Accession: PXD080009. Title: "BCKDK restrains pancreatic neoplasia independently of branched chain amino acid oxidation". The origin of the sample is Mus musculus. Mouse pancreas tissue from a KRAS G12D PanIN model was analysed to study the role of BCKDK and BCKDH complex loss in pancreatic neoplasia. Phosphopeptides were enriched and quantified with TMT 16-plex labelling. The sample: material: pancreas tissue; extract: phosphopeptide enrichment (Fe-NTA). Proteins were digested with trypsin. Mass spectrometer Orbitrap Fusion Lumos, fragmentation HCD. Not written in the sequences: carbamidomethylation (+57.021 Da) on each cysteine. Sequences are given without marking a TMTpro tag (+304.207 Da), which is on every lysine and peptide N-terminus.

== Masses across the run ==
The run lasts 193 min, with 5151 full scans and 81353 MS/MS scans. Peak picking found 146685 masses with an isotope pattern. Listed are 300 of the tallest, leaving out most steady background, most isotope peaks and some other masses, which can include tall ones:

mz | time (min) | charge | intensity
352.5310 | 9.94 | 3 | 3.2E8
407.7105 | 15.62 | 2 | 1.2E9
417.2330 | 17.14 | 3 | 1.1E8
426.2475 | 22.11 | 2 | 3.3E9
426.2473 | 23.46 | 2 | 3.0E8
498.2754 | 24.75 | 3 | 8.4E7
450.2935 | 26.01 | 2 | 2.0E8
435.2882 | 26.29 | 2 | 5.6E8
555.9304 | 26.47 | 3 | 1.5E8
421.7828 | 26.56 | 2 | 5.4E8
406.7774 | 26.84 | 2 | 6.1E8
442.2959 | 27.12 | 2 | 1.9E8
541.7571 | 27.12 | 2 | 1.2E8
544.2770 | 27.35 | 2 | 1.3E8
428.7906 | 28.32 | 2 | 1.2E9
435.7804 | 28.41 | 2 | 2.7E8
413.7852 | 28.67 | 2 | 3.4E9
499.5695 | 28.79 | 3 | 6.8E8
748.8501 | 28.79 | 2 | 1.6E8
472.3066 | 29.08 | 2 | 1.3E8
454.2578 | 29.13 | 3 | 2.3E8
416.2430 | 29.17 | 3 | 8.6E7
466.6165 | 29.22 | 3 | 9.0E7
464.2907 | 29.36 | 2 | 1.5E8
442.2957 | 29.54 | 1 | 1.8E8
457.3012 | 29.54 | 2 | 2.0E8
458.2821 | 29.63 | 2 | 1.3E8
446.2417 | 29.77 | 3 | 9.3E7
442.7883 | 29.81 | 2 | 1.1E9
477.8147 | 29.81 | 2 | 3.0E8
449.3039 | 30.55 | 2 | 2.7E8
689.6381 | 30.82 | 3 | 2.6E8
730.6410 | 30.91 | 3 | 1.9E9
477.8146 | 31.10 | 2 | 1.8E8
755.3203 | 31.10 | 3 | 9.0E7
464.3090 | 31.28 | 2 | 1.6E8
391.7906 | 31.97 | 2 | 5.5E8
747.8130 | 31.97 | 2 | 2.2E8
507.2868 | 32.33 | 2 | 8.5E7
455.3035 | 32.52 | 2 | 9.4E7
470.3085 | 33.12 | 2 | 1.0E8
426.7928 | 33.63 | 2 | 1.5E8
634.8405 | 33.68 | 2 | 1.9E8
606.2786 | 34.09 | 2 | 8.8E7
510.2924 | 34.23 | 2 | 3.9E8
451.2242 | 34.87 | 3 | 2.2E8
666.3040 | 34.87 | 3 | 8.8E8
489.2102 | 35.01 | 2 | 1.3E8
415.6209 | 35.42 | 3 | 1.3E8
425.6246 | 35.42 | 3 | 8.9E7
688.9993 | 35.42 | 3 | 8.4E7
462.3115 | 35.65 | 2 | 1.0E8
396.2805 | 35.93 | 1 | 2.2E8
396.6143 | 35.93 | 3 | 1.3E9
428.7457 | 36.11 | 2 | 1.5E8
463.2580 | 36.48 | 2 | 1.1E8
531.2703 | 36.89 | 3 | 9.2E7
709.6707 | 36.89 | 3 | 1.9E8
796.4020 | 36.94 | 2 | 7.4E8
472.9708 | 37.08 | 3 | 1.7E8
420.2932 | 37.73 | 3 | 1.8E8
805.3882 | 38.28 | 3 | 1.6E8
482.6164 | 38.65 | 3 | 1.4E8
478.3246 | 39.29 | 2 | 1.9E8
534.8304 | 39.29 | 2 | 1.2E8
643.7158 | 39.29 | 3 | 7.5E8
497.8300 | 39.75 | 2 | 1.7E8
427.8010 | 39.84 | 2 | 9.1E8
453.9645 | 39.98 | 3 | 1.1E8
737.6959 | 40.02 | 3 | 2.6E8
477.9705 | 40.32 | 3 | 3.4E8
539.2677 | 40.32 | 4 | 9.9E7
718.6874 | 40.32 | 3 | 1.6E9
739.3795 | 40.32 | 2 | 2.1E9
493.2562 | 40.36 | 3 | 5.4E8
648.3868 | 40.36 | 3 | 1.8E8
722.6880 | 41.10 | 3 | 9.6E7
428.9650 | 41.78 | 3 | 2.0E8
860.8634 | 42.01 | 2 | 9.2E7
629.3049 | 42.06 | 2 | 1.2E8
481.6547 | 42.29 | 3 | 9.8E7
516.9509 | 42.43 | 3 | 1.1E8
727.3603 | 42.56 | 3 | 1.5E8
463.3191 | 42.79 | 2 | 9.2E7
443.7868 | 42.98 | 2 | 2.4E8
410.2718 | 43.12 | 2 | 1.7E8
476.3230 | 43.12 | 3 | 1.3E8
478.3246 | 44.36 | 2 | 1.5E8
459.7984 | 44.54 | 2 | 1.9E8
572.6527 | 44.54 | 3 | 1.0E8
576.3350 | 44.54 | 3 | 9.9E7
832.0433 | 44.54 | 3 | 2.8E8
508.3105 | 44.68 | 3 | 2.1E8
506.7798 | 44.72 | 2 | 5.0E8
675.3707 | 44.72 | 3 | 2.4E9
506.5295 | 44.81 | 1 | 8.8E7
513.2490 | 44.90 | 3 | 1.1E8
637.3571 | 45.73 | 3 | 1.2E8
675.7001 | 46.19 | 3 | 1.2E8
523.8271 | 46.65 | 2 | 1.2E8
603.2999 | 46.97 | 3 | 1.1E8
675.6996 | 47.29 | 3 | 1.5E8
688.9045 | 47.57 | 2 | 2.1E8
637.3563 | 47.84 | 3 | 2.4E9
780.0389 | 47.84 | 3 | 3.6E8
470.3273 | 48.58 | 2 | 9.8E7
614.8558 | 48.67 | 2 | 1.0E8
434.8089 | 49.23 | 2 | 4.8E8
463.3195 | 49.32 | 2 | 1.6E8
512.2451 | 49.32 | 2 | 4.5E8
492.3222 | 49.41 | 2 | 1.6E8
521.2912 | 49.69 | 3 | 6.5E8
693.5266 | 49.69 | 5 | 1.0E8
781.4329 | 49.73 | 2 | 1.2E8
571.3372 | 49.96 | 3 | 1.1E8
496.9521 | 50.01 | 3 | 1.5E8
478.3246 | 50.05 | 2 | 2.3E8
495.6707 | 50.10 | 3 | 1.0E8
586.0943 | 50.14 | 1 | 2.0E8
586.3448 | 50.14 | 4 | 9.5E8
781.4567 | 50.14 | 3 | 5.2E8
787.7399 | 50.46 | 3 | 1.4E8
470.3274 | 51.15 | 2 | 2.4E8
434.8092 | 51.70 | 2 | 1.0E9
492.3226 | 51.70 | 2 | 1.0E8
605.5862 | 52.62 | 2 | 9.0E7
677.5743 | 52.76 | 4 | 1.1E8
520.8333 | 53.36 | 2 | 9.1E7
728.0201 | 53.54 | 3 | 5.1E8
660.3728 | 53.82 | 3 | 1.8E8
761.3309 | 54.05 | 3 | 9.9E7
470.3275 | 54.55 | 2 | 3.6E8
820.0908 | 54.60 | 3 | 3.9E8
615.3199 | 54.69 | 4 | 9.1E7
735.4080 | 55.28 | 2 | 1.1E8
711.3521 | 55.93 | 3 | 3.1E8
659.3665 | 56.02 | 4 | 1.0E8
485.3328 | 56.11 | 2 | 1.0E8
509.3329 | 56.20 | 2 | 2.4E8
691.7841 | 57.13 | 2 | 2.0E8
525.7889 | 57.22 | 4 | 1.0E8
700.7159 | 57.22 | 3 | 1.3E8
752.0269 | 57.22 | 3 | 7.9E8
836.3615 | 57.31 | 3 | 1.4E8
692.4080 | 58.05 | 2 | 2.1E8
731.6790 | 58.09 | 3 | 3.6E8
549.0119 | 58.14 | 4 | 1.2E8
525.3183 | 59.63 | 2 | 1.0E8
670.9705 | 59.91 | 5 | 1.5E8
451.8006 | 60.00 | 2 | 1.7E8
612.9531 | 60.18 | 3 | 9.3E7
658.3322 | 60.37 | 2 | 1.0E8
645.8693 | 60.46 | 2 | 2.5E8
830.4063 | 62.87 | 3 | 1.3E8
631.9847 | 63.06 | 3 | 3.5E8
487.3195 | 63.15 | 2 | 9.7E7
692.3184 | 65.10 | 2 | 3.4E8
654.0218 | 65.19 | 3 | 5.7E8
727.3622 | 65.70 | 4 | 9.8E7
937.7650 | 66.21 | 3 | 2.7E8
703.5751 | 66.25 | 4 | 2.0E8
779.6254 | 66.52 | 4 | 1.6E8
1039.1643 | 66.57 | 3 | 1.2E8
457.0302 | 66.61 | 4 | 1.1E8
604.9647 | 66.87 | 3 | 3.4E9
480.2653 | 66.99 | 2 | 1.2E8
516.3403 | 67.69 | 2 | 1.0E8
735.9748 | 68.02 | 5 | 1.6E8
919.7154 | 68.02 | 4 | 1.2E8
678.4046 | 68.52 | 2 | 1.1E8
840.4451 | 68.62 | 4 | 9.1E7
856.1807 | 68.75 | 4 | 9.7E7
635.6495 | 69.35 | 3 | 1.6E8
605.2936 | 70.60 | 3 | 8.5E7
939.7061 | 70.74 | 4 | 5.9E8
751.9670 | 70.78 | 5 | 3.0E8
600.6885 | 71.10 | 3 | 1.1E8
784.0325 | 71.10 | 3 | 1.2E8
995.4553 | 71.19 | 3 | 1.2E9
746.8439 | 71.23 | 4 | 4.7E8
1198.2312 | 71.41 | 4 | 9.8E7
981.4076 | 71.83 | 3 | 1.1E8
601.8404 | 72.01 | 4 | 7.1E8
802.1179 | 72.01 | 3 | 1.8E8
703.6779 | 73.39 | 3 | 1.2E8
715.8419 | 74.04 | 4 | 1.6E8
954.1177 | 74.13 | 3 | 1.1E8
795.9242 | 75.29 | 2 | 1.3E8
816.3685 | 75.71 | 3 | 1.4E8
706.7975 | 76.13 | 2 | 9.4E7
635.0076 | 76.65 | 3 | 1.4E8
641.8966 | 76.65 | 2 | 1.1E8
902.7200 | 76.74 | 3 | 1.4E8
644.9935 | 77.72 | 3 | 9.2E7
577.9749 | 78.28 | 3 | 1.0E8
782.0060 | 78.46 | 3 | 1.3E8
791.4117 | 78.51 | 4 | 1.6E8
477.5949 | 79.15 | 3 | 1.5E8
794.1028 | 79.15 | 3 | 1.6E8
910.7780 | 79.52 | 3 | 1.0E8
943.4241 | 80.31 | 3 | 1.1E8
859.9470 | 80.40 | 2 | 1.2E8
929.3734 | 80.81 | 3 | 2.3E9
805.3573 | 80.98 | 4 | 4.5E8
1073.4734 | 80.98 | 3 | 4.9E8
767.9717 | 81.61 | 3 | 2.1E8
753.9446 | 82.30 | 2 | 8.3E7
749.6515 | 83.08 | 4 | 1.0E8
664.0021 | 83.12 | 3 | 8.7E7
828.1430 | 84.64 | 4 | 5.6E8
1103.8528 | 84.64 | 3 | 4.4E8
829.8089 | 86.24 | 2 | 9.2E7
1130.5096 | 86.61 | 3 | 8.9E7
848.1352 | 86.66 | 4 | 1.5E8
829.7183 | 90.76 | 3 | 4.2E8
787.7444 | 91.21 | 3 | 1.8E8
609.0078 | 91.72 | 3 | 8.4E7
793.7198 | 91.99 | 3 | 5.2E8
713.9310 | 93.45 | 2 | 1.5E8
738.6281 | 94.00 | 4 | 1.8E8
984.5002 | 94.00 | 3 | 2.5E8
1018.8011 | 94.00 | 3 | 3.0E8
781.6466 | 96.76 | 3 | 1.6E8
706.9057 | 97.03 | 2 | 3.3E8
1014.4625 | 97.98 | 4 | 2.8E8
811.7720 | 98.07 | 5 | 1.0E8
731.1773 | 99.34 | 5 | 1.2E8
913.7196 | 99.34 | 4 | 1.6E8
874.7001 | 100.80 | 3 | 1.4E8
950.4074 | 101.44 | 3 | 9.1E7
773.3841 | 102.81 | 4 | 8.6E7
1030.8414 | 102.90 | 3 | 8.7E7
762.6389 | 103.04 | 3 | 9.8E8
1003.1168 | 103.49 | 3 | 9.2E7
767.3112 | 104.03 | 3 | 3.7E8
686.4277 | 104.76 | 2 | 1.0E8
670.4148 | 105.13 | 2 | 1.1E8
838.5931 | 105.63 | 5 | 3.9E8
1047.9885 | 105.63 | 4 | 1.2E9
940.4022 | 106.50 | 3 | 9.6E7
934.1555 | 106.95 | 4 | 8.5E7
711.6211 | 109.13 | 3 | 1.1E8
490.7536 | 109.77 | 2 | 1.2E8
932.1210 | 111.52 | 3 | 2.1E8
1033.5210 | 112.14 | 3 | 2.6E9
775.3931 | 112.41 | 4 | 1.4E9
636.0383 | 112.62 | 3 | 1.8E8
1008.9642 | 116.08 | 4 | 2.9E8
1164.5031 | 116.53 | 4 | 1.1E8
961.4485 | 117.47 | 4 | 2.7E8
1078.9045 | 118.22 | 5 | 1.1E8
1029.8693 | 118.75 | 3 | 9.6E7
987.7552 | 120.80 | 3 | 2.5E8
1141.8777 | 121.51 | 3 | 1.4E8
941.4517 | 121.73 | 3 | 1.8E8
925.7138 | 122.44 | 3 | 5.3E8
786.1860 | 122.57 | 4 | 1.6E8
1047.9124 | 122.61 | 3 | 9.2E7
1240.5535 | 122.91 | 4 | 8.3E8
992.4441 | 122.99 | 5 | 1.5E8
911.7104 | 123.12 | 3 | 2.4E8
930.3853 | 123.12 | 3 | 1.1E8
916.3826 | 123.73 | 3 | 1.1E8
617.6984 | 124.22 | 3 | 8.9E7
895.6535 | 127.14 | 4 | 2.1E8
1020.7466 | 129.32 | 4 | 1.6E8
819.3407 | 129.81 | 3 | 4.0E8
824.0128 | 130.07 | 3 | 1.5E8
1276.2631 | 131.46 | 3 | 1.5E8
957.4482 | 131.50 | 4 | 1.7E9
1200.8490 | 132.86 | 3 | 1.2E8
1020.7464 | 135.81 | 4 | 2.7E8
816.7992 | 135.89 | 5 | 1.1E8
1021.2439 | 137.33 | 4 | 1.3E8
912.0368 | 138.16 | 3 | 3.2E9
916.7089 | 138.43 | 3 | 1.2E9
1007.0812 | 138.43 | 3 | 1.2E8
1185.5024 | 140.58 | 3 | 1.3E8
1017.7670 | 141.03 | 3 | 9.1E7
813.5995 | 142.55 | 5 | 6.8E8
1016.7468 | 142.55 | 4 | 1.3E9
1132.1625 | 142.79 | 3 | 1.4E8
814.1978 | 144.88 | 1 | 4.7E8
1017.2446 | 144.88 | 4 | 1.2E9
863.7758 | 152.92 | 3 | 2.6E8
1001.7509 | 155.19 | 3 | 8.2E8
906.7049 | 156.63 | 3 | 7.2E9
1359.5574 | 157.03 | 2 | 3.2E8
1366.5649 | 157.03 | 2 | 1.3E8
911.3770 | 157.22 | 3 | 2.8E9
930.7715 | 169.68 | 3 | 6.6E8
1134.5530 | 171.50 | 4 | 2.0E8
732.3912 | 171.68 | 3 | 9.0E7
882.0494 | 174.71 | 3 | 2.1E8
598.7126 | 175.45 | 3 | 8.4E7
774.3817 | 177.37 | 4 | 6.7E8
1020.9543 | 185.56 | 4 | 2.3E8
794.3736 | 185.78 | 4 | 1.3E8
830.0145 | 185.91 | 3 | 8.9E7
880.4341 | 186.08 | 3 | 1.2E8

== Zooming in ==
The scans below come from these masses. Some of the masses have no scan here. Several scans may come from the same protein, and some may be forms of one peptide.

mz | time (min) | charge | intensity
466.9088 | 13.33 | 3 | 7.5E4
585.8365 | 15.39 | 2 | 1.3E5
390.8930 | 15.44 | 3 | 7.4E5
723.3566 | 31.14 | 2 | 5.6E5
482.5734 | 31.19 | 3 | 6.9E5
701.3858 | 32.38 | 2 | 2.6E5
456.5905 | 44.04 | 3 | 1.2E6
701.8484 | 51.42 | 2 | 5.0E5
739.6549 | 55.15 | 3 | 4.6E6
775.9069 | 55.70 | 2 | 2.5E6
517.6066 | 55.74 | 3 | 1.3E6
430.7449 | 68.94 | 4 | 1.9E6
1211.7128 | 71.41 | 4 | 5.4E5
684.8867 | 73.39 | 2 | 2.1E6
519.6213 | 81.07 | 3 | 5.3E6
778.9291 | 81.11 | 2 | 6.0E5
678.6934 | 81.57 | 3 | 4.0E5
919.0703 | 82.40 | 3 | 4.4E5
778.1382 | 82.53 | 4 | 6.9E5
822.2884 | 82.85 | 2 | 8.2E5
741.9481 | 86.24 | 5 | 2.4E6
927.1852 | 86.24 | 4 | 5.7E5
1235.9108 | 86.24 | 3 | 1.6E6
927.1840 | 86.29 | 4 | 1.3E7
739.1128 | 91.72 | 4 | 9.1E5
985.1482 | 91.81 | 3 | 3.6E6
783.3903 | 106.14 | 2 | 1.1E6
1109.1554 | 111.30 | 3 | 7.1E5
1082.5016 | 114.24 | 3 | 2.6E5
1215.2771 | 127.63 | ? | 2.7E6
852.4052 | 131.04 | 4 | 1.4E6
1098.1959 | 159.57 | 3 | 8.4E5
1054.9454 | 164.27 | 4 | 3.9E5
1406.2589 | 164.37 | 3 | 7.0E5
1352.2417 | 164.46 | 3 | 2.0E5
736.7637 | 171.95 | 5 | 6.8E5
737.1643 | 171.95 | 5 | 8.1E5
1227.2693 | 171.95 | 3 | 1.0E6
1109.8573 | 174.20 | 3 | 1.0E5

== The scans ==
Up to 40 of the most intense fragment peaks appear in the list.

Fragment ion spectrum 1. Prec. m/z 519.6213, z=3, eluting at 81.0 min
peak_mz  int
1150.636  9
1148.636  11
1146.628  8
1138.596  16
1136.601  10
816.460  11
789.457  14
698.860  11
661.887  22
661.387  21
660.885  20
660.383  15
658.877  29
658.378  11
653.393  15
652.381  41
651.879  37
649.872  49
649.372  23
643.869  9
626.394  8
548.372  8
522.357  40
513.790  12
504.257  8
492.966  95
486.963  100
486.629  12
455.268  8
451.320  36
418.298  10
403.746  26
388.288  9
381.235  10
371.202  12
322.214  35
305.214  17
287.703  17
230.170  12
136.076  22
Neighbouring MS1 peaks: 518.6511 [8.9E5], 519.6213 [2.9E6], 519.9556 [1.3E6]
Proposed sequence: IRS(ph)YMAK (0.99)
Labelled peaks: 451.320 [y1] | 522.357 [y2] | 653.393 [y3] | 816.460 [y4] | 418.298 [b1] | 287.703 [b2²⁺] | 371.202 [b3²⁺] | 322.214 [b3-H3PO4²⁺] | 403.746 [b4-H3PO4²⁺] | 486.963 [p-H3PO4³⁺] | 136.076 [imm Y] | 305.214 [whole tag]

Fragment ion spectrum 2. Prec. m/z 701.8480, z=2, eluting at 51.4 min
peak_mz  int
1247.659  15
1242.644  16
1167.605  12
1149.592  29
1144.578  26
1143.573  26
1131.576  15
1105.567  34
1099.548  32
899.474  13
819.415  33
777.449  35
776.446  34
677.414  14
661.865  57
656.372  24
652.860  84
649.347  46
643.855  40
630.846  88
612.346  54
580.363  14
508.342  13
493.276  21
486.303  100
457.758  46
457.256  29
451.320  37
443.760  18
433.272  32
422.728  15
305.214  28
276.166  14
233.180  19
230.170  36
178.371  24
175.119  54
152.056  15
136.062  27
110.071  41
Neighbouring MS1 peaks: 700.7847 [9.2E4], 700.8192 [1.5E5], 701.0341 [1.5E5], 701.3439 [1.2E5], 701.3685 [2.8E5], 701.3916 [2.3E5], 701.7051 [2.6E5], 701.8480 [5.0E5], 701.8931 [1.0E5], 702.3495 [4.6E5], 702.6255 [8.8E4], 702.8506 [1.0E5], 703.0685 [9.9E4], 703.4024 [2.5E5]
Proposed sequence: GATDTS(ph)PLTR (0.90) / GATDT(ph)SPLTR (0.05)
The site of the modification is ambiguous.
Labelled peaks for the first candidate: 175.119 [y1] | 276.166 [y2] | 486.303 [y4] | 433.272 [b2] | 649.347 [b4] | 656.372 [y6-H3PO4] | 819.415 [b6-H3PO4] | 652.860 [p-H3PO4²⁺] | 305.214 [whole tag]

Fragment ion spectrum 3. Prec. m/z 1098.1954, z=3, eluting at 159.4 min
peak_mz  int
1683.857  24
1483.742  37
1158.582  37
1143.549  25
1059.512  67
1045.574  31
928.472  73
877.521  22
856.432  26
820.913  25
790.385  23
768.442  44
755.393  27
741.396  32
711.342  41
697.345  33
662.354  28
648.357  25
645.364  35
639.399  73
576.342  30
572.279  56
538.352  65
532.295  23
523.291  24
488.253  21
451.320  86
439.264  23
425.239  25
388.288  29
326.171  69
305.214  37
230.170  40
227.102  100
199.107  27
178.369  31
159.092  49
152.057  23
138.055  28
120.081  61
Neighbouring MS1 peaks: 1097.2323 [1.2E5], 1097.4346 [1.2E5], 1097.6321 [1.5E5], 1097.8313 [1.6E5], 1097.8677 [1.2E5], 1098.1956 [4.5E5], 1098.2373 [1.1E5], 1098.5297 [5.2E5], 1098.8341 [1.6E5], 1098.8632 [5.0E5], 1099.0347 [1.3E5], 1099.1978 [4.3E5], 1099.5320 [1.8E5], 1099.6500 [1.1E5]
Proposed sequence: RDSFIGT(ph)PYWMAPEVVMCETSK (0.90) / RDS(ph)FIGTPYWMAPEVVMCETSK (0.10)
The site of the modification is ambiguous.
Labelled peaks for the first candidate: 451.320 [y1] | 538.352 [y2] | 639.399 [y3] | 768.442 [y4] | 928.472 [y5] | 1059.512 [y6] | 1158.582 [y7] | 1483.742 [y10] | 576.342 [b2] | 711.342 [b9²⁺] | 645.364 [b3-H2O] | 1143.549 [b7-H2O] | 532.295 [b7-H3PO4²⁺] | 572.279 [b7-H2O²⁺] | 662.354 [b9-H3PO4²⁺] | 755.393 [b10-H3PO4²⁺] | 820.913 [b11-H3PO4²⁺] | 856.432 [b12-H3PO4²⁺] | 199.107 [internal-PE-CO] | 227.102 [internal-PE] | 326.171 [internal-PEV] | 425.239 [internal-PEVV] | 120.081 [imm F] | 159.092 [imm W] | 305.214 [whole tag]

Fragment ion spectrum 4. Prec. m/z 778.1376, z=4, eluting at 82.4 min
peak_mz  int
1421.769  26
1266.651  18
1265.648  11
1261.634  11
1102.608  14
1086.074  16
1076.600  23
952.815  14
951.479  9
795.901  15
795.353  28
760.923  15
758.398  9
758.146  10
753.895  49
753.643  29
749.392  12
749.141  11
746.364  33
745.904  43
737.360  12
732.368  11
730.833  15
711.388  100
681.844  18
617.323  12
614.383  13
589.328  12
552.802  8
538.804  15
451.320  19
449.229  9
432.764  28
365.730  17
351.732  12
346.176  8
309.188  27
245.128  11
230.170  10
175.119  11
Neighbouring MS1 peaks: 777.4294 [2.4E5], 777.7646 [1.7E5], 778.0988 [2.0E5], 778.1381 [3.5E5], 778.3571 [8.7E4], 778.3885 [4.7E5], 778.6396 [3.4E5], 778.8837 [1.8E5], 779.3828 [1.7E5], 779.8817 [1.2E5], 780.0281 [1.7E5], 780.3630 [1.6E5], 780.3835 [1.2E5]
Proposed sequence: RSS(ph)ISGTEEEEVPFTPDEQKR (0.60) / RS(ph)SISGTEEEEVPFTPDEQKR (0.40)
The site of the modification is ambiguous.
Labelled peaks for the first candidate: 175.119 [y1] | 432.764 [y4²⁺] | 1076.600 [y6] | 538.804 [y6²⁺] | 589.328 [y7²⁺] | 1421.769 [y9] | 711.388 [y9²⁺] | 760.923 [y10²⁺] | 732.368 [y16³⁺] | 730.833 [b10²⁺] | 795.353 [b11²⁺] | 309.188 [b3-H3PO4²⁺] | 365.730 [b4-H3PO4²⁺] | 449.229 [b5-H2O²⁺] | 552.802 [b8-H3PO4²⁺] | 617.323 [b9-H3PO4²⁺] | 681.844 [b10-H3PO4²⁺] | 746.364 [b11-H3PO4²⁺] | 795.901 [b12-H3PO4²⁺] | 753.643 [p-H3PO4⁴⁺] | 245.128 [internal-PF] | 346.176 [internal-PFT] | 753.895 [p-H3PO4⁴⁺+i]

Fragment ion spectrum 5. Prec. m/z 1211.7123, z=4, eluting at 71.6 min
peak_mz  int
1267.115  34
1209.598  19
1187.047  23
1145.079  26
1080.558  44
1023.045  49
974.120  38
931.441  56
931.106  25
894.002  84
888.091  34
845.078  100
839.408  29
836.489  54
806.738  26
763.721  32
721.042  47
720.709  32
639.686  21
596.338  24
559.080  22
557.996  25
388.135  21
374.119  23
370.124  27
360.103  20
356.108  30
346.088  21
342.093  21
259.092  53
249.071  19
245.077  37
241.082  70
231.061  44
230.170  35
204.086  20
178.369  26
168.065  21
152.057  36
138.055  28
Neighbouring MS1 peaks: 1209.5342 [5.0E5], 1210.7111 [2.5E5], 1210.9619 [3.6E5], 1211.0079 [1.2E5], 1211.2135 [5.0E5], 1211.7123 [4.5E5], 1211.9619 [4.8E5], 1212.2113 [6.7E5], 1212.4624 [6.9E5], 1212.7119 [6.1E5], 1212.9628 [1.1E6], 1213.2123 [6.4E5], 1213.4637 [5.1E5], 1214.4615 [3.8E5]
Proposed sequence: none found

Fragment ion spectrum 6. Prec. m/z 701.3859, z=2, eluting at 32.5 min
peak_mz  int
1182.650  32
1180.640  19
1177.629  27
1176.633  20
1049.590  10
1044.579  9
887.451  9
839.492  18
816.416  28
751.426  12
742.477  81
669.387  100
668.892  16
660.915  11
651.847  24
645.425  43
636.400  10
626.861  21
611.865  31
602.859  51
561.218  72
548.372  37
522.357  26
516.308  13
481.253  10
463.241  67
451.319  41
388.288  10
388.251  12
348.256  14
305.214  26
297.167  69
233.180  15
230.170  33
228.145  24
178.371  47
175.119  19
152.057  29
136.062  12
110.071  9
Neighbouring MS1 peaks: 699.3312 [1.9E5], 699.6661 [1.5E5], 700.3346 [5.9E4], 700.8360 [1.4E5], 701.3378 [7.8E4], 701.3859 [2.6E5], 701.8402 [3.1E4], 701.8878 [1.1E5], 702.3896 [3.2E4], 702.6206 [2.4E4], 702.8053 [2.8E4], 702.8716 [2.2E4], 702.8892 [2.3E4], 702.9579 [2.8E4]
Proposed sequence: M(ox)QAN(deam)NAK (0.75)
Labelled peaks: 451.319 [y1] | 522.357 [y2] | 636.400 [y3] | 751.426 [y4] | 516.308 [b2-CH4SO] | 816.416 [b5-CH4SO] | 887.451 [b6-CH4SO] | 669.387 [p-CH4SO²⁺] | 305.214 [whole tag]

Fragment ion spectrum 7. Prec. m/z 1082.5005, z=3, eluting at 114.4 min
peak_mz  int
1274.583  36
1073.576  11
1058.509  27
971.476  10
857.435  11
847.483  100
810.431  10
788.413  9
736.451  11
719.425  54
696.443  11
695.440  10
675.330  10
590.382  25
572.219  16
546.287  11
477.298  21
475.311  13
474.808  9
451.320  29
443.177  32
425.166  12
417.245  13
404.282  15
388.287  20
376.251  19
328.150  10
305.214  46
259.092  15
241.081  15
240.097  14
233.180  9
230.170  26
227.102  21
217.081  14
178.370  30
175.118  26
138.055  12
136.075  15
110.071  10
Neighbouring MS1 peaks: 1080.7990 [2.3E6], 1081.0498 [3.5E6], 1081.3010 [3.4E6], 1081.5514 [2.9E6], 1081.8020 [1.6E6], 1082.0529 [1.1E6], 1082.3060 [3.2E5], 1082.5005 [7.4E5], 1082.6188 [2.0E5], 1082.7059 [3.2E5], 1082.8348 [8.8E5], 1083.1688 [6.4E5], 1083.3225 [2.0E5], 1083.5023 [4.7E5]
Proposed sequence: ATLEQPETDEVEQVSESNS(ph)IEELER (0.98)
Labelled peaks: 175.118 [y1] | 417.245 [y3] | 546.287 [y4] | 675.330 [y5] | 788.413 [y6] | 376.251 [b1] | 477.298 [b2] | 590.382 [b3] | 719.425 [b4] | 847.483 [b5] | 1073.576 [b7] | 857.435 [y7-H3PO4] | 971.476 [y8-H3PO4] | 1058.509 [y9-H3PO4] | 1274.583 [y11-H3PO4] | 217.081 [internal-TD] | 227.102 [internal-PE] | 241.081 [internal-EE-H2O] | 259.092 [internal-EE] | 328.150 [internal-PET] | 443.177 [internal-PETD] | 572.219 [internal-PETDE] | 305.214 [whole tag]

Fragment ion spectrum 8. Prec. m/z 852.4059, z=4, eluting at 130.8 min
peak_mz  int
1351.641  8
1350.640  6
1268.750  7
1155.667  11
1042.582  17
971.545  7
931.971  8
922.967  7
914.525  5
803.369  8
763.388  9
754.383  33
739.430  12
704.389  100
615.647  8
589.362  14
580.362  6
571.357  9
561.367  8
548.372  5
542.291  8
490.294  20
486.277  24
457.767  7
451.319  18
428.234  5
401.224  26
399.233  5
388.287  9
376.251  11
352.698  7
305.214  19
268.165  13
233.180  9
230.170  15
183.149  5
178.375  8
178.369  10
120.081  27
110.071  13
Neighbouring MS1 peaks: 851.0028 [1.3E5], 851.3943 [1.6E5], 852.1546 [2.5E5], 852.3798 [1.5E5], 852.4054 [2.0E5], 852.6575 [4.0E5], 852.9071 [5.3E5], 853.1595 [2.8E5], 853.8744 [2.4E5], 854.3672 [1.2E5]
Proposed sequence: ANVDPLGALIHS(ph)DS(ph)ES(ph)DKEEK (0.95)
Labelled peaks: 451.319 [y1] | 580.362 [y2] | 571.357 [y4²⁺] | 376.251 [b1] | 490.294 [b2] | 589.362 [b3] | 704.389 [b4] | 914.525 [b6] | 971.545 [b7] | 1042.582 [b8] | 1155.667 [b9] | 1268.750 [b10] | 561.367 [a3] | 268.165 [internal-PLG] | 110.071 [imm H] | 305.214 [whole tag]

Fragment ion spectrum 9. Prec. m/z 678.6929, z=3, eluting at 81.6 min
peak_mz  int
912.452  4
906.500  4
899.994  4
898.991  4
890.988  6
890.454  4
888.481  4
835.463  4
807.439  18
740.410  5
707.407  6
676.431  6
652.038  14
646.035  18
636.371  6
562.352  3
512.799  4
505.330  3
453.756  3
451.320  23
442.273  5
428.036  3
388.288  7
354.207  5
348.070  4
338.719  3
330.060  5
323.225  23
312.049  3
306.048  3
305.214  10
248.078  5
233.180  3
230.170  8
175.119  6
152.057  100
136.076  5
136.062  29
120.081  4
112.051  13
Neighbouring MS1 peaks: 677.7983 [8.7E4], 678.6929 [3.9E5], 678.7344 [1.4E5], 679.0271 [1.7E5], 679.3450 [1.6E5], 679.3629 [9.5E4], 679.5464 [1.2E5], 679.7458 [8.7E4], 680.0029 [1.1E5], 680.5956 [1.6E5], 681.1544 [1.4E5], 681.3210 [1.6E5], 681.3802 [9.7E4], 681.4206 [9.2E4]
Proposed sequence: LSMAQASTEASSDK (0.90)
Labelled peaks: 451.320 [y1] | 740.410 [y4] | 505.330 [b2] | 636.371 [b3] | 707.407 [b4] | 835.463 [b5] | 906.500 [b6] | 305.214 [whole tag]

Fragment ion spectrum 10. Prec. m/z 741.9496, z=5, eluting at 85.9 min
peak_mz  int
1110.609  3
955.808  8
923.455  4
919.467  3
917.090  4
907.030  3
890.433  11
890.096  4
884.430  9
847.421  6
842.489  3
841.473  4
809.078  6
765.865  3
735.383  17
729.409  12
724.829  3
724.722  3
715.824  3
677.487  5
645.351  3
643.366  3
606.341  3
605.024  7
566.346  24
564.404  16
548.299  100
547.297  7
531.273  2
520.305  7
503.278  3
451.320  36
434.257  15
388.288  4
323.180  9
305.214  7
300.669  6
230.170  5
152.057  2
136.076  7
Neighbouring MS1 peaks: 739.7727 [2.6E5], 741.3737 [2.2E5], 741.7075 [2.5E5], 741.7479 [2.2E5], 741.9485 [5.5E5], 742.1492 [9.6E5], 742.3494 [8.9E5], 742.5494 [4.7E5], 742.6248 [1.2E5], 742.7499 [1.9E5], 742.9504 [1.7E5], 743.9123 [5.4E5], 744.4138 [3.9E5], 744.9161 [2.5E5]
Proposed sequence: ENPPVEDS(ph)S(ph)DEDDKRNPGNLYDK (0.99)
Labelled peaks: 451.320 [y1] | 566.346 [y2] | 729.409 [y3] | 842.489 [y4] | 1110.609 [y7] | 907.030 [y10²⁺] | 605.024 [y10³⁺] | 643.366 [y11³⁺] | 724.722 [y13³⁺] | 434.257 [b1] | 548.299 [b2] | 645.351 [b3] | 841.473 [b5] | 547.297 [y7-NH3²⁺] | 531.273 [b2-NH3] | 520.305 [a2] | 136.076 [imm Y] | 305.214 [whole tag]

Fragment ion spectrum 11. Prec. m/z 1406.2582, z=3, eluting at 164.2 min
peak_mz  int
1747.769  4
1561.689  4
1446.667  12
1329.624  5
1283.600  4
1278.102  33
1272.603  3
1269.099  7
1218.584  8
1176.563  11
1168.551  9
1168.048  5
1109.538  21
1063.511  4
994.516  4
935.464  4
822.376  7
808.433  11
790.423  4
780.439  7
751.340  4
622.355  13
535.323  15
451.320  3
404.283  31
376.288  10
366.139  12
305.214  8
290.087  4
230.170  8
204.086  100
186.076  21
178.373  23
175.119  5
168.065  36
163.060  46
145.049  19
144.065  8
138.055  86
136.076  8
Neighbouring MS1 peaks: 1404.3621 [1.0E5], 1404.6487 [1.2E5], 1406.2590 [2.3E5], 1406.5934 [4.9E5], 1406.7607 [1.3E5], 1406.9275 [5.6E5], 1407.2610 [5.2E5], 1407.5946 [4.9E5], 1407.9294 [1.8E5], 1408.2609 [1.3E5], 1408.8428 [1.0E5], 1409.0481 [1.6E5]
Proposed sequence: VMSWWDYGYQIAGMAN(HexNAc2Hex9)R (0.90)
Labelled peaks: 175.119 [y1] | 404.283 [b1] | 535.323 [b2] | 622.355 [b3] | 808.433 [b4] | 994.516 [b5] | 1109.538 [b6] | 1272.603 [b7] | 1329.624 [b8] | 790.423 [b4-H2O] | 376.288 [a1] | 780.439 [a4] | 138.055 [ox HexNAc fragment] | 144.065 [ox HexNAc fragment] | 168.065 [ox HexNAc-2H2O] | 186.076 [ox HexNAc-H2O] | 204.086 [ox HexNAc] | 366.139 [ox HexHexNAc] | 1176.563 [Y0²⁺] | 1278.102 [Y1²⁺] | 136.076 [imm Y] | 305.214 [whole tag]

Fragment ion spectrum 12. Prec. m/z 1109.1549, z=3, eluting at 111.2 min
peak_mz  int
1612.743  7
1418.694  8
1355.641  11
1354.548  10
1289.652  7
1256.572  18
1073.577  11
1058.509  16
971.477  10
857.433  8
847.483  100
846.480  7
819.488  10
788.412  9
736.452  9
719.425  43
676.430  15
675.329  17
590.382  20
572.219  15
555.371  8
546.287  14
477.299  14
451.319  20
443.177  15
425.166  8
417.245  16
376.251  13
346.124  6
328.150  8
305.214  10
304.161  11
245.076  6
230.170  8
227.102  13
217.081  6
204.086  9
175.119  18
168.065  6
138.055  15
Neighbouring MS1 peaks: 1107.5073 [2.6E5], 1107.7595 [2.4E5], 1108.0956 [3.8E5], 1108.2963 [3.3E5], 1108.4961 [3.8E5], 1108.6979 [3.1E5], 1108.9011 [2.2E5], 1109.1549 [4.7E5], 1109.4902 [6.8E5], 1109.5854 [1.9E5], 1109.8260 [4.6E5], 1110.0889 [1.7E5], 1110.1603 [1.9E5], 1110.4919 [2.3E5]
Against scan 7, the neutral mass is about 79.96 Da heavier. Shared peaks include that scan's b4, b5, b7, y1, y3, y4, y5 and y6.
Proposed sequence: ATLEQPETDEVEQVS(ph)ESNS(ph)IEELER (0.95)
Labelled peaks: 175.119 [y1] | 304.161 [y2] | 417.245 [y3] | 546.287 [y4] | 675.329 [y5] | 788.412 [y6] | 376.251 [b1] | 477.299 [b2] | 590.382 [b3] | 719.425 [b4] | 847.483 [b5] | 1073.577 [b7] | 1289.652 [b9] | 1418.694 [b10] | 857.433 [y7-H3PO4] | 971.477 [y8-H3PO4] | 1058.509 [y9-H3PO4] | 1354.548 [y11-H3PO4] | 819.488 [a5] | 217.081 [internal-TD] | 227.102 [internal-PE] | 245.076 [internal-DE] | 328.150 [internal-PET] | 346.124 [internal-ETD] | 443.177 [internal-PETD] | 572.219 [internal-PETDE] | 305.214 [whole tag]

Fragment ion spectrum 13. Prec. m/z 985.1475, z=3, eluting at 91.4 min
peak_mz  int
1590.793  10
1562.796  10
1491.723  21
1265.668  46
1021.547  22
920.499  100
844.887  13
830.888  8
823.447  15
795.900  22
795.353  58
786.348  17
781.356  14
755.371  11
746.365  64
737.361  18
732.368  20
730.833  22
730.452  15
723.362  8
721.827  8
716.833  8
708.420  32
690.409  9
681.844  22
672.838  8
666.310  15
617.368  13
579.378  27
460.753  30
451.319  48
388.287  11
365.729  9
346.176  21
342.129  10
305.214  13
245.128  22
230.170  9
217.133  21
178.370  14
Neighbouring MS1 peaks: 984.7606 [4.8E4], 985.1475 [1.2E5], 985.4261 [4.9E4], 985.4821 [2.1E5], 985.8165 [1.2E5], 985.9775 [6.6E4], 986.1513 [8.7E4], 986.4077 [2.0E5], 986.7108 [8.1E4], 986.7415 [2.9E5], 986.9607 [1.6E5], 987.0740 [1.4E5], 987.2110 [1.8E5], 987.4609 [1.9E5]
Proposed sequence: RSS(ph)ISGTEEEEVPFTPDEQK (0.50) / RS(ph)SISGTEEEEVPFTPDEQK (0.45)
The site of the modification is ambiguous.
Labelled peaks for the first candidate: 451.319 [y1] | 579.378 [y2] | 708.420 [y3] | 823.447 [y4] | 920.499 [y5] | 460.753 [y5²⁺] | 1021.547 [y6] | 1265.668 [y8] | 666.310 [b9²⁺] | 730.833 [b10²⁺] | 795.353 [b11²⁺] | 844.887 [b12²⁺] | 690.409 [y3-H2O] | 617.368 [b3-H3PO4] | 730.452 [b4-H3PO4] | 365.729 [b4-H3PO4²⁺] | 681.844 [b10-H3PO4²⁺] | 721.827 [b10-H2O²⁺] | 1491.723 [b11-H3PO4] | 746.365 [b11-H3PO4²⁺] | 786.348 [b11-H2O²⁺] | 1590.793 [b12-H3PO4] | 795.900 [b12-H3PO4²⁺] | 217.133 [internal-PF-CO] | 245.128 [internal-PF] | 342.129 [internal-PDE] | 346.176 [internal-PFT] | 305.214 [whole tag]

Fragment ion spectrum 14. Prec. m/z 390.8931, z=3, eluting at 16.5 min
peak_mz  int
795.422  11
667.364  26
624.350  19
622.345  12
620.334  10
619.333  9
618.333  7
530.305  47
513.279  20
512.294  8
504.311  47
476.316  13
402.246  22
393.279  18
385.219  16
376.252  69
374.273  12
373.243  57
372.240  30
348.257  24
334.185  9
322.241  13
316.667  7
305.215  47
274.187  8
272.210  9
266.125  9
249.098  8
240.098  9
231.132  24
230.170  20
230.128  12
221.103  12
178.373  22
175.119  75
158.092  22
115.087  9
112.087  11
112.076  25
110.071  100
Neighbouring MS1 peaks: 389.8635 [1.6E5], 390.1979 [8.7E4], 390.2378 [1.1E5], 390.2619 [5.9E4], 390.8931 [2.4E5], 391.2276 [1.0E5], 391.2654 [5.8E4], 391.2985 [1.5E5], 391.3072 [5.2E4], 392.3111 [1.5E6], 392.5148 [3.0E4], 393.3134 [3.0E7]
Proposed sequence: AQHQLNR (0.99)
Labelled peaks: 175.119 [y1] | 402.246 [y3] | 530.305 [y4] | 667.364 [y5] | 334.185 [y5²⁺] | 795.422 [y6] | 376.252 [b1] | 504.311 [b2] | 385.219 [b4²⁺] | 158.092 [y1-NH3] | 512.294 [y4-H2O] | 513.279 [y4-NH3] | 348.257 [a1] | 476.316 [a2] | 266.125 [internal-QH] | 110.071 [imm H] | 112.087 [imm R-NH3] | 305.215 [whole tag]

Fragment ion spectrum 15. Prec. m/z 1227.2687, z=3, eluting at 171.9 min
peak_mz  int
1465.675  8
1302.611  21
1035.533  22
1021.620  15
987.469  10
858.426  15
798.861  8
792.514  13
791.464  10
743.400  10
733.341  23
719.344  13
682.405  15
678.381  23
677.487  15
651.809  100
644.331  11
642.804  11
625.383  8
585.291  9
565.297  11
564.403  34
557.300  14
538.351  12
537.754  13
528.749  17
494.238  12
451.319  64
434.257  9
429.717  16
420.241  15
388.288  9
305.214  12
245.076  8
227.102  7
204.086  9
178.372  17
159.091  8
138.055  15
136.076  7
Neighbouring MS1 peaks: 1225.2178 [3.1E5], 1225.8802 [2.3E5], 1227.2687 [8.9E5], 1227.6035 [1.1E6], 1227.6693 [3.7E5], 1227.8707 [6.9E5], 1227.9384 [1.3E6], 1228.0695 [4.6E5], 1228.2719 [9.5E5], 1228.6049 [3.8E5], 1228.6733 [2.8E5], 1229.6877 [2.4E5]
Proposed sequence: DHSVDESLDYMATWNMSMLQTQDIIK (0.99)
Labelled peaks: 451.319 [y1] | 564.403 [y2] | 677.487 [y3] | 792.514 [y4] | 1021.620 [y6] | 420.241 [b1] | 557.300 [b2] | 644.331 [b3] | 743.400 [b4] | 858.426 [b5] | 429.717 [b5²⁺] | 987.469 [b6] | 494.238 [b6²⁺] | 537.754 [b7²⁺] | 1302.611 [b9] | 651.809 [b9²⁺] | 1465.675 [b10] | 733.341 [b10²⁺] | 798.861 [b11²⁺] | 528.749 [b7-H2O²⁺] | 585.291 [b8-H2O²⁺] | 642.804 [b9-H2O²⁺] | 245.076 [internal-DE] | 136.076 [imm Y] | 159.091 [imm W] | 305.214 [whole tag]

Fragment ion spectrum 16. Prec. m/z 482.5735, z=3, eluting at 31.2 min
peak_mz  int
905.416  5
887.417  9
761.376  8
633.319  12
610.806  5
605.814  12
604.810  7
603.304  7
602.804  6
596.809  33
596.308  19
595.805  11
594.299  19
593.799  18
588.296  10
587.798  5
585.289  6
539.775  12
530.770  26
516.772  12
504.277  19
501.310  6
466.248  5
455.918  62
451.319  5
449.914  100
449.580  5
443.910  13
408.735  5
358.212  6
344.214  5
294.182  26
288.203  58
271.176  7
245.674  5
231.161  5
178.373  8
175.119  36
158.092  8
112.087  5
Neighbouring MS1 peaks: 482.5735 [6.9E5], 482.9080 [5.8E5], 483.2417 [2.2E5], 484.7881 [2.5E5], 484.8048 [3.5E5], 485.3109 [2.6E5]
Proposed sequence: RGS(ph)QESELR (0.99)
Labelled peaks: 175.119 [y1] | 288.203 [y2] | 504.277 [y4] | 633.319 [y5] | 761.376 [y6] | 231.161 [b1²⁺] | 158.092 [y1-NH3] | 271.176 [y2-NH3] | 887.417 [y8-H3PO4] | 501.310 [b2-NH3] | 294.182 [b3-H3PO4²⁺] | 358.212 [b4-H3PO4²⁺] | 466.248 [b6-H3PO4²⁺] | 530.770 [b7-H3PO4²⁺] | 449.914 [p-H3PO4³⁺] | 112.087 [imm R-NH3]

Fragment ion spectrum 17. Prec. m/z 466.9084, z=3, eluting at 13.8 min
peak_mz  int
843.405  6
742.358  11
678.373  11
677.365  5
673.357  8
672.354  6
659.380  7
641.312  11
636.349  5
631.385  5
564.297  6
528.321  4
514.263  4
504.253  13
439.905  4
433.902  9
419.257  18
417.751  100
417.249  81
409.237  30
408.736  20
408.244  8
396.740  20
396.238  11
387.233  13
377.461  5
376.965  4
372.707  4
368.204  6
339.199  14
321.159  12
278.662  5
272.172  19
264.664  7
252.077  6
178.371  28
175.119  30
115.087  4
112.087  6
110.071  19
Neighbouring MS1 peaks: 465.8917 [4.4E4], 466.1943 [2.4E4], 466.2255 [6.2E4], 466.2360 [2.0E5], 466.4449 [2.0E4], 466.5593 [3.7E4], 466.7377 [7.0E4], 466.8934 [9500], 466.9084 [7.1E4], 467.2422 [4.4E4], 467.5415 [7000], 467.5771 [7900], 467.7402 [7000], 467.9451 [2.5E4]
Proposed sequence: NHTTHNQSR (0.99)
Labelled peaks: 175.119 [y1] | 504.253 [y4] | 641.312 [y5] | 321.159 [y5²⁺] | 742.358 [y6] | 843.405 [y7] | 419.257 [b1] | 278.662 [b2²⁺] | 528.321 [a2] | 110.071 [imm H] | 112.087 [imm R-NH3]

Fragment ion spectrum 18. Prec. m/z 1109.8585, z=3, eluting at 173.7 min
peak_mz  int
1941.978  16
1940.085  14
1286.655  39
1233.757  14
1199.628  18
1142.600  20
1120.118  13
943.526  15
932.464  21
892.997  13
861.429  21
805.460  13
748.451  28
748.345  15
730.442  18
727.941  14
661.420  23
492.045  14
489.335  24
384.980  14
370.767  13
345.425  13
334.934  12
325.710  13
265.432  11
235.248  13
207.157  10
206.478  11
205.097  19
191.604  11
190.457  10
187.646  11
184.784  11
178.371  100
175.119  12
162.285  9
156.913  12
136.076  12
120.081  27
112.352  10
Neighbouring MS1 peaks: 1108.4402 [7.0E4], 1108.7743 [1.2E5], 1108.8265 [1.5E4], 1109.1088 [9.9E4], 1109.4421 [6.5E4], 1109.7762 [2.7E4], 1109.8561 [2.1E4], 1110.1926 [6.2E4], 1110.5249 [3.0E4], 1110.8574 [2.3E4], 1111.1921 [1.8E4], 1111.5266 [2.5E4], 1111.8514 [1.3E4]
Proposed sequence: ALTASPAYS(ph)EDFEQFSGPLALEESLDR (0.50) / ALTASPAY(ph)SEDFEQFSGPLALEESLDR (0.30) / ALTAS(ph)PAYSEDFEQFSGPLALEESLDR (0.10)
The site of the modification is ambiguous.
Labelled peaks for the first candidate: 175.119 [y1] | 748.345 [y6] | 861.429 [y7] | 932.464 [y8] | 1142.600 [y10] | 1199.628 [y11] | 1286.655 [y12] | 489.335 [b2] | 661.420 [b4] | 748.451 [b5] | 730.442 [b5-H2O] | 120.081 [imm F] | 136.076 [imm Y]

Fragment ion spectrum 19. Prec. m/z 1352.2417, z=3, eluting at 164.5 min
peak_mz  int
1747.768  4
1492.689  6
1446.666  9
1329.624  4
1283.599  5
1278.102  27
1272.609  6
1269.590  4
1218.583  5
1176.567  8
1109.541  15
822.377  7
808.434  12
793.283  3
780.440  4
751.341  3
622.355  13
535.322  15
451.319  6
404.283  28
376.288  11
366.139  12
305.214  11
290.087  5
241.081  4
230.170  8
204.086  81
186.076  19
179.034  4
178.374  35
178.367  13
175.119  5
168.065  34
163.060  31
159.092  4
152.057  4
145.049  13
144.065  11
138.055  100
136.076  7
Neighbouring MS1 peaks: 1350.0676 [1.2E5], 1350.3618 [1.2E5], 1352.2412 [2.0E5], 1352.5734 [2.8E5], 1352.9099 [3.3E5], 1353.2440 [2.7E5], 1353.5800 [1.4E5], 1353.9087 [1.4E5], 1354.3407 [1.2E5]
Proposed sequence: VMSWWDYGYQIAGMAN(HexNAc2Hex8)R (0.90)
Labelled peaks: 175.119 [y1] | 404.283 [b1] | 535.322 [b2] | 622.355 [b3] | 808.434 [b4] | 1109.541 [b6] | 1272.609 [b7] | 1329.624 [b8] | 1492.689 [b9] | 376.288 [a1] | 780.440 [a4] | 138.055 [ox HexNAc fragment] | 144.065 [ox HexNAc fragment] | 168.065 [ox HexNAc-2H2O] | 186.076 [ox HexNAc-H2O] | 204.086 [ox HexNAc] | 366.139 [ox HexHexNAc] | 1176.567 [Y0²⁺] | 1278.102 [Y1²⁺] | 136.076 [imm Y] | 159.092 [imm W] | 305.214 [whole tag]

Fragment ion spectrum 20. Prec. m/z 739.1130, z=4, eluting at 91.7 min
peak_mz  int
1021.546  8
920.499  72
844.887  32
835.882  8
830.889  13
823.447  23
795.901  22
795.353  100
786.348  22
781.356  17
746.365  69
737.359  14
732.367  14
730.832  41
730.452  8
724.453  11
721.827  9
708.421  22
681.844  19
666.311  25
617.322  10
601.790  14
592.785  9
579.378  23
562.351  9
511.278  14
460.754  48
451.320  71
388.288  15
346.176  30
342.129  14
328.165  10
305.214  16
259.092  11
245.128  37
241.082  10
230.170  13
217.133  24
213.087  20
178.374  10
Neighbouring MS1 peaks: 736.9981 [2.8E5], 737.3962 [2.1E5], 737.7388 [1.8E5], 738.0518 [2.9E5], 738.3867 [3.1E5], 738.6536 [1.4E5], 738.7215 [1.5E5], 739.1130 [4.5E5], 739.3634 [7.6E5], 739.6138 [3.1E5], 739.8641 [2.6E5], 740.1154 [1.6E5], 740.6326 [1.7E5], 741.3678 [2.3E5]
Proposed sequence: RSSIS(ph)GTEEEEVPFTPDEQK (0.45) / RSS(ph)ISGTEEEEVPFTPDEQK (0.20) / RSSISGT(ph)EEEEVPFTPDEQK (0.15) / RS(ph)SISGTEEEEVPFTPDEQK (0.15)
The site of the modification is ambiguous.
Labelled peaks for the first candidate: 451.320 [y1] | 579.378 [y2] | 708.421 [y3] | 823.447 [y4] | 920.499 [y5] | 460.754 [y5²⁺] | 1021.546 [y6] | 511.278 [y6²⁺] | 601.790 [b8²⁺] | 666.311 [b9²⁺] | 730.832 [b10²⁺] | 795.353 [b11²⁺] | 844.887 [b12²⁺] | 562.351 [y2-NH3] | 730.452 [b4-H2O] | 592.785 [b8-H2O²⁺] | 617.322 [b9-H3PO4²⁺] | 681.844 [b10-H3PO4²⁺] | 721.827 [b10-H2O²⁺] | 746.365 [b11-H3PO4²⁺] | 786.348 [b11-H2O²⁺] | 795.901 [b12-H3PO4²⁺] | 835.882 [b12-H2O²⁺] | 213.087 [internal-PD] | 217.133 [internal-PF-CO] | 241.082 [internal-EE-H2O] | 245.128 [internal-PF] | 259.092 [internal-EE] | 328.165 [internal-PFT-H2O] | 342.129 [internal-PDE] | 346.176 [internal-PFT] | 305.214 [whole tag]

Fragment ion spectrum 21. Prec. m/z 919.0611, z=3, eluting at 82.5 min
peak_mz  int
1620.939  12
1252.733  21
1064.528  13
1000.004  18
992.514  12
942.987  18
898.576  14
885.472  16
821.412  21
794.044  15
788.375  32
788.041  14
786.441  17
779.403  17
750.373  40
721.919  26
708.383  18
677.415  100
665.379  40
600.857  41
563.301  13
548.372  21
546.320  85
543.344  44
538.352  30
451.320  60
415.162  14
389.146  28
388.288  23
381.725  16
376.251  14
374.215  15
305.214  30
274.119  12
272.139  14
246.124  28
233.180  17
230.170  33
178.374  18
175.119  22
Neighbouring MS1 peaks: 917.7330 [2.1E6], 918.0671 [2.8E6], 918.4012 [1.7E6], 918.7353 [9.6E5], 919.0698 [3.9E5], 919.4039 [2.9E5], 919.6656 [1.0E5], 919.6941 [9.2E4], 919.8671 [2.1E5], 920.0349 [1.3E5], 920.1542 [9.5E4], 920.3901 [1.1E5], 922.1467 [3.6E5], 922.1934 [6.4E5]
Proposed sequence: not identified

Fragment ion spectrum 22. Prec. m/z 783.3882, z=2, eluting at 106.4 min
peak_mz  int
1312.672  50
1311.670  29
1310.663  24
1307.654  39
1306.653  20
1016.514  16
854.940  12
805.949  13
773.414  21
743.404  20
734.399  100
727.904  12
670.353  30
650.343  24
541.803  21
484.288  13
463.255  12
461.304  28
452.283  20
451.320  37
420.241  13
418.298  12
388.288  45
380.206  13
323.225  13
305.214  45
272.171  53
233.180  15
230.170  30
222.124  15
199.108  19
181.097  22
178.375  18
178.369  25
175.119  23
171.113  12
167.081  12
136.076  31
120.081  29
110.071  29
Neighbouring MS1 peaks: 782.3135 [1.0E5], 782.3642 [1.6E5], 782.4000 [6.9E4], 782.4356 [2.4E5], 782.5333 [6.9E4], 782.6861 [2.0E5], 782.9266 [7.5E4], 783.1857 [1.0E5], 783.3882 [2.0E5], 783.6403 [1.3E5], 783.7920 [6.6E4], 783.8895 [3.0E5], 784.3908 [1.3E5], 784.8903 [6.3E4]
Proposed sequence: FSFSPSAVS(ph)PR (0.80) / FSFSPS(ph)AVSPR (0.10)
The site of the modification is ambiguous.
Labelled peaks for the first candidate: 175.119 [y1] | 272.171 [y2] | 452.283 [b1] | 773.414 [b4] | 1016.514 [y10-H3PO4] | 734.399 [p-H3PO4²⁺] | 120.081 [imm F] | 305.214 [whole tag]

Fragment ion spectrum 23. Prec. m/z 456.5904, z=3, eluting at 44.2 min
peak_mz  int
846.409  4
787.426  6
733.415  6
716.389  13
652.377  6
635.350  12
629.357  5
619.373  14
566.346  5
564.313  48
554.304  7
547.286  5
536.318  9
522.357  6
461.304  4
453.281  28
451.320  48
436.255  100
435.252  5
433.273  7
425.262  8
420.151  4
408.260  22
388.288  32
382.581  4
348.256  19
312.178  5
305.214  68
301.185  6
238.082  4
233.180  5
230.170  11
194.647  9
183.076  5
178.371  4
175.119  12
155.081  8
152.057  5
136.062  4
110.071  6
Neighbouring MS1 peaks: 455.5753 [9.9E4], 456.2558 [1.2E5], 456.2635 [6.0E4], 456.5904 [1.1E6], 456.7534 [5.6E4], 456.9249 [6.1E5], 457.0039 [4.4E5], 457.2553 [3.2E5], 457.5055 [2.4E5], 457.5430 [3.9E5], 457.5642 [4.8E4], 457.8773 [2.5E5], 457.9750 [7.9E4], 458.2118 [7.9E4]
Proposed sequence: MQANN(-nh3)AK (0.55) / MQAN(-nh3)NAK (0.20)
The site of the modification is ambiguous.
Labelled peaks for the first candidate: 451.320 [y1] | 522.357 [y2] | 619.373 [y3] | 733.415 [y4] | 436.255 [b1] | 564.313 [b2] | 635.350 [b3] | 846.409 [b5] | 716.389 [y4-NH3] | 787.426 [y5-NH3] | 547.286 [b2-NH3] | 408.260 [a1] | 536.318 [a2] | 305.214 [whole tag]

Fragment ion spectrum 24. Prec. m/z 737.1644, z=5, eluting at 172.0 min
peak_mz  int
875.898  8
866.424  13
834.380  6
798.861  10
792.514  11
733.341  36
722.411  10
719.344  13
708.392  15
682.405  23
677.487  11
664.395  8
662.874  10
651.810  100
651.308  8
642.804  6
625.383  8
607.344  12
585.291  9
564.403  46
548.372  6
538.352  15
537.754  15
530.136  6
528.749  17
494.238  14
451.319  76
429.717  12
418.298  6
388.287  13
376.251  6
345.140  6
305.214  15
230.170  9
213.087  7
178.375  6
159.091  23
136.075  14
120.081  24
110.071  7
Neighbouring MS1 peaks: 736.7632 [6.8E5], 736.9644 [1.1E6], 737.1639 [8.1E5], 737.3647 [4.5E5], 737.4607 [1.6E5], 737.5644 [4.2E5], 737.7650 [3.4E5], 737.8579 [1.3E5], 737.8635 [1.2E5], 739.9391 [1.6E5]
Proposed sequence: DHSVDESLDYMATWNMSMLQTQDIIK picked at isotope +2 (0.85)
Labelled peaks: 451.319 [y1] | 564.403 [y2] | 677.487 [y3] | 792.514 [y4] | 429.717 [b5²⁺] | 494.238 [b6²⁺] | 537.754 [b7²⁺] | 651.810 [b9²⁺] | 733.341 [b10²⁺] | 798.861 [b11²⁺] | 834.380 [b12²⁺] | 528.749 [b7-H2O²⁺] | 585.291 [b8-H2O²⁺] | 642.804 [b9-H2O²⁺] | 875.898 [b13-H2O²⁺] | 345.140 [internal-TQD] | 110.071 [imm H] | 136.075 [imm Y] | 159.091 [imm W] | 305.214 [whole tag]

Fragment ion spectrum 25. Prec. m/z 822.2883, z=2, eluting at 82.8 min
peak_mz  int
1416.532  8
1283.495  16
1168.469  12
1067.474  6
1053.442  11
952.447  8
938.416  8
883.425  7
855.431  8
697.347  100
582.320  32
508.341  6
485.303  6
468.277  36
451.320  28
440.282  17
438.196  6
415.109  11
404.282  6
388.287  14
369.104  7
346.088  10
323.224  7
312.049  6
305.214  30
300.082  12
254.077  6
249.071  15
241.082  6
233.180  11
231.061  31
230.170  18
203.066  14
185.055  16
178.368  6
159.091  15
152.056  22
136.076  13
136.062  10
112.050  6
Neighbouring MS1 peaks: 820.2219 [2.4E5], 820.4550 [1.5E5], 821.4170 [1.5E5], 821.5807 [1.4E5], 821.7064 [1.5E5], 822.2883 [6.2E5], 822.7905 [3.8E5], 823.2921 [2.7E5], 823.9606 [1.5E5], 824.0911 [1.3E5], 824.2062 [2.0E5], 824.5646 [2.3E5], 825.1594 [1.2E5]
Proposed sequence: YNDWS(ph)DDDDD (0.99)
Labelled peaks: 249.071 [y2] | 468.277 [b1] | 582.320 [b2] | 697.347 [b3] | 883.425 [b4] | 231.061 [y2-H2O] | 346.088 [y3-H2O] | 952.447 [b5-H3PO4] | 1067.474 [b6-H3PO4] | 440.282 [a1] | 855.431 [a4] | 136.076 [imm Y] | 159.091 [imm W] | 305.214 [whole tag]

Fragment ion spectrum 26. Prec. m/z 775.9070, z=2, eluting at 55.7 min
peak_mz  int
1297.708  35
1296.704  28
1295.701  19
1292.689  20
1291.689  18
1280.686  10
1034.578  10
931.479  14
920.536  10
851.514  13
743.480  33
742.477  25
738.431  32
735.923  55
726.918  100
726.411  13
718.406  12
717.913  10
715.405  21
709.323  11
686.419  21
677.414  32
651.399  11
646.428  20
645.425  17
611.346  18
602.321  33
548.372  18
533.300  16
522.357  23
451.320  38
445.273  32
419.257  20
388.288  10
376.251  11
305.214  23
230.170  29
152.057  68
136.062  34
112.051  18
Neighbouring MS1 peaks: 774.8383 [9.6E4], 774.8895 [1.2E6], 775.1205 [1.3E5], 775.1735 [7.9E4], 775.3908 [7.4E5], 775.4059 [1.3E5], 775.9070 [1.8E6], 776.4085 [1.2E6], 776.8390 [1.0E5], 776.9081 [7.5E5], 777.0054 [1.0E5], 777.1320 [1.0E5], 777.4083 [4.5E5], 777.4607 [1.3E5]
Proposed sequence: NNS(ph)ISEAK (0.99)
Labelled peaks: 451.320 [y1] | 522.357 [y2] | 651.399 [y3] | 738.431 [y4] | 851.514 [y5] | 419.257 [b1] | 533.300 [b2] | 920.536 [y6-H3PO4] | 1034.578 [y7-H3PO4] | 602.321 [b3-H3PO4] | 715.405 [b4-H3PO4] | 931.479 [b6-H3PO4] | 726.918 [p-H3PO4²⁺] | 305.214 [whole tag]

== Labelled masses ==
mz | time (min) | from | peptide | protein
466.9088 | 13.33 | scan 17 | NHTTHNQSR | Rpl29
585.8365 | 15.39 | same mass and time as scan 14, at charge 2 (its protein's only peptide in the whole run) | AQHQLNR | Tomt (rests on one peptide)
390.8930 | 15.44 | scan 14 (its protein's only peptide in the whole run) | AQHQLNR | Tomt (rests on one peptide)
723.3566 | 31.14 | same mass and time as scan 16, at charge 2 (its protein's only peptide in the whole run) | RGS(ph)QESELR | Camk1d (or a close relative) (rests on one peptide)
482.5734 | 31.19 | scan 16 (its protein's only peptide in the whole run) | RGS(ph)QESELR | Camk1d (or a close relative) (rests on one peptide)
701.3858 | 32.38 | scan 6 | M(ox)QAN(deam)NAK (uncertain) | Rpl29, if the peptide is right
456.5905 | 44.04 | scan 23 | MQANN(-nh3)AK (uncertain) | Rpl29, if the peptide is right
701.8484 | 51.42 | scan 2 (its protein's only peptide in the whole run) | GATDTS(ph)PLTR (site uncertain) | Kif21b (rests on one peptide)
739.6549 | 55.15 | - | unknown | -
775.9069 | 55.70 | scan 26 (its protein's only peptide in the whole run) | NNS(ph)ISEAK | Plcb3 (rests on one peptide)
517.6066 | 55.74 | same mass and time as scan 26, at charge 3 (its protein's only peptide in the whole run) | NNS(ph)ISEAK | Plcb3 (rests on one peptide)
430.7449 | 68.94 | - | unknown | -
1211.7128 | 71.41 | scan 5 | unknown | -
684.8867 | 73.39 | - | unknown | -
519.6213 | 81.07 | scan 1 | IRS(ph)YMAK | Rpl29
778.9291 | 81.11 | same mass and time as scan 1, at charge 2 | IRS(ph)YMAK | Rpl29
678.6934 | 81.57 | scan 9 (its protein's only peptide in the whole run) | LSMAQASTEASSDK | Padi2 (rests on one peptide)
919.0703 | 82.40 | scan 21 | unknown | -
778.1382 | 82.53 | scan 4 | RSS(ph)ISGTEEEEVPFTPDEQKR (site uncertain) | Znf185
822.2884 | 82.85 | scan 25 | YNDWS(ph)DDDDD | Armcx3
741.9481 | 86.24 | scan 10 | ENPPVEDS(ph)S(ph)DEDDKRNPGNLYDK | Stt3b
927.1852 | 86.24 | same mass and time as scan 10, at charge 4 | ENPPVEDS(ph)S(ph)DEDDKRNPGNLYDK | Stt3b
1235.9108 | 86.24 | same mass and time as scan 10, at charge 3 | ENPPVEDS(ph)S(ph)DEDDKRNPGNLYDK | Stt3b
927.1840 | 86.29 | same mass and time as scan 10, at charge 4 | ENPPVEDS(ph)S(ph)DEDDKRNPGNLYDK | Stt3b
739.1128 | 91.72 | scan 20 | RSSIS(ph)GTEEEEVPFTPDEQK (site uncertain) | Znf185
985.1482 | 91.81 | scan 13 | RSS(ph)ISGTEEEEVPFTPDEQK (site uncertain) | Znf185
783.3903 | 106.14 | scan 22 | FSFSPSAVS(ph)PR (site uncertain) | Plekhg3
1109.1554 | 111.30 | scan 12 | ATLEQPETDEVEQVS(ph)ESNS(ph)IEELER | Slk
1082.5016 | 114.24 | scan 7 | ATLEQPETDEVEQVSESNS(ph)IEELER | Slk
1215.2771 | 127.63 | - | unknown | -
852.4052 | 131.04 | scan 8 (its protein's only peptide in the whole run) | ANVDPLGALIHS(ph)DS(ph)ES(ph)DKEEK | Nufip1 (rests on one peptide)
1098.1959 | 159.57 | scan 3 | RDSFIGT(ph)PYWMAPEVVMCETSK (site uncertain) | Slk
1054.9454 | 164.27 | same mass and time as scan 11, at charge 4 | VMSWWDYGYQIAGMAN(HexNAc2Hex9)R | Stt3b
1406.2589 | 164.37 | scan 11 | VMSWWDYGYQIAGMAN(HexNAc2Hex9)R | Stt3b
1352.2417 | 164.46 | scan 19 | VMSWWDYGYQIAGMAN(HexNAc2Hex8)R | Stt3b
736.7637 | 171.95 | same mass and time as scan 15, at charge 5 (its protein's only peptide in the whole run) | DHSVDESLDYMATWNMSMLQTQDIIK | Ech1 (rests on one peptide)
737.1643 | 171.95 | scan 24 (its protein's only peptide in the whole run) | DHSVDESLDYMATWNMSMLQTQDIIK picked at isotope +2 | Ech1 (rests on one peptide)
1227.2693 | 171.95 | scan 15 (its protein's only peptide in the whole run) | DHSVDESLDYMATWNMSMLQTQDIIK | Ech1 (rests on one peptide)
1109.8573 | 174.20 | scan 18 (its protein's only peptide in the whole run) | ALTASPAYS(ph)EDFEQFSGPLALEESLDR (site uncertain) | Uncharacterized protein C19orf44 homolog (Q922C1) (rests on one peptide)

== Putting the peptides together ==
- Scans 1 and 17: 2 peptides of Large ribosomal subunit protein eL29 (Rpl29, P47915). These scans cover residues 6-14 and 106-112 of its 160 residues. Scans 6 and 23 may belong here too.
- Scans 3, 7 and 12: 2 peptides of STE20-like serine/threonine-protein kinase (Slk, O54988). These scans cover residues 187-208 and 629-653 of its 1233 residues.
- Scans 4, 13 and 20: 2 peptides of Zinc finger protein 185 (Znf185, Q62394). These scans cover residues 16-36 of its 352 residues.
- Scans 10, 11 and 19: 2 peptides of Dolichyl-diphosphooligosaccharide--protein glycosyltransferase subunit STT3B (Stt3b, Q3TDQ1). These scans cover residues 488-510 and 598-614 of its 823 residues.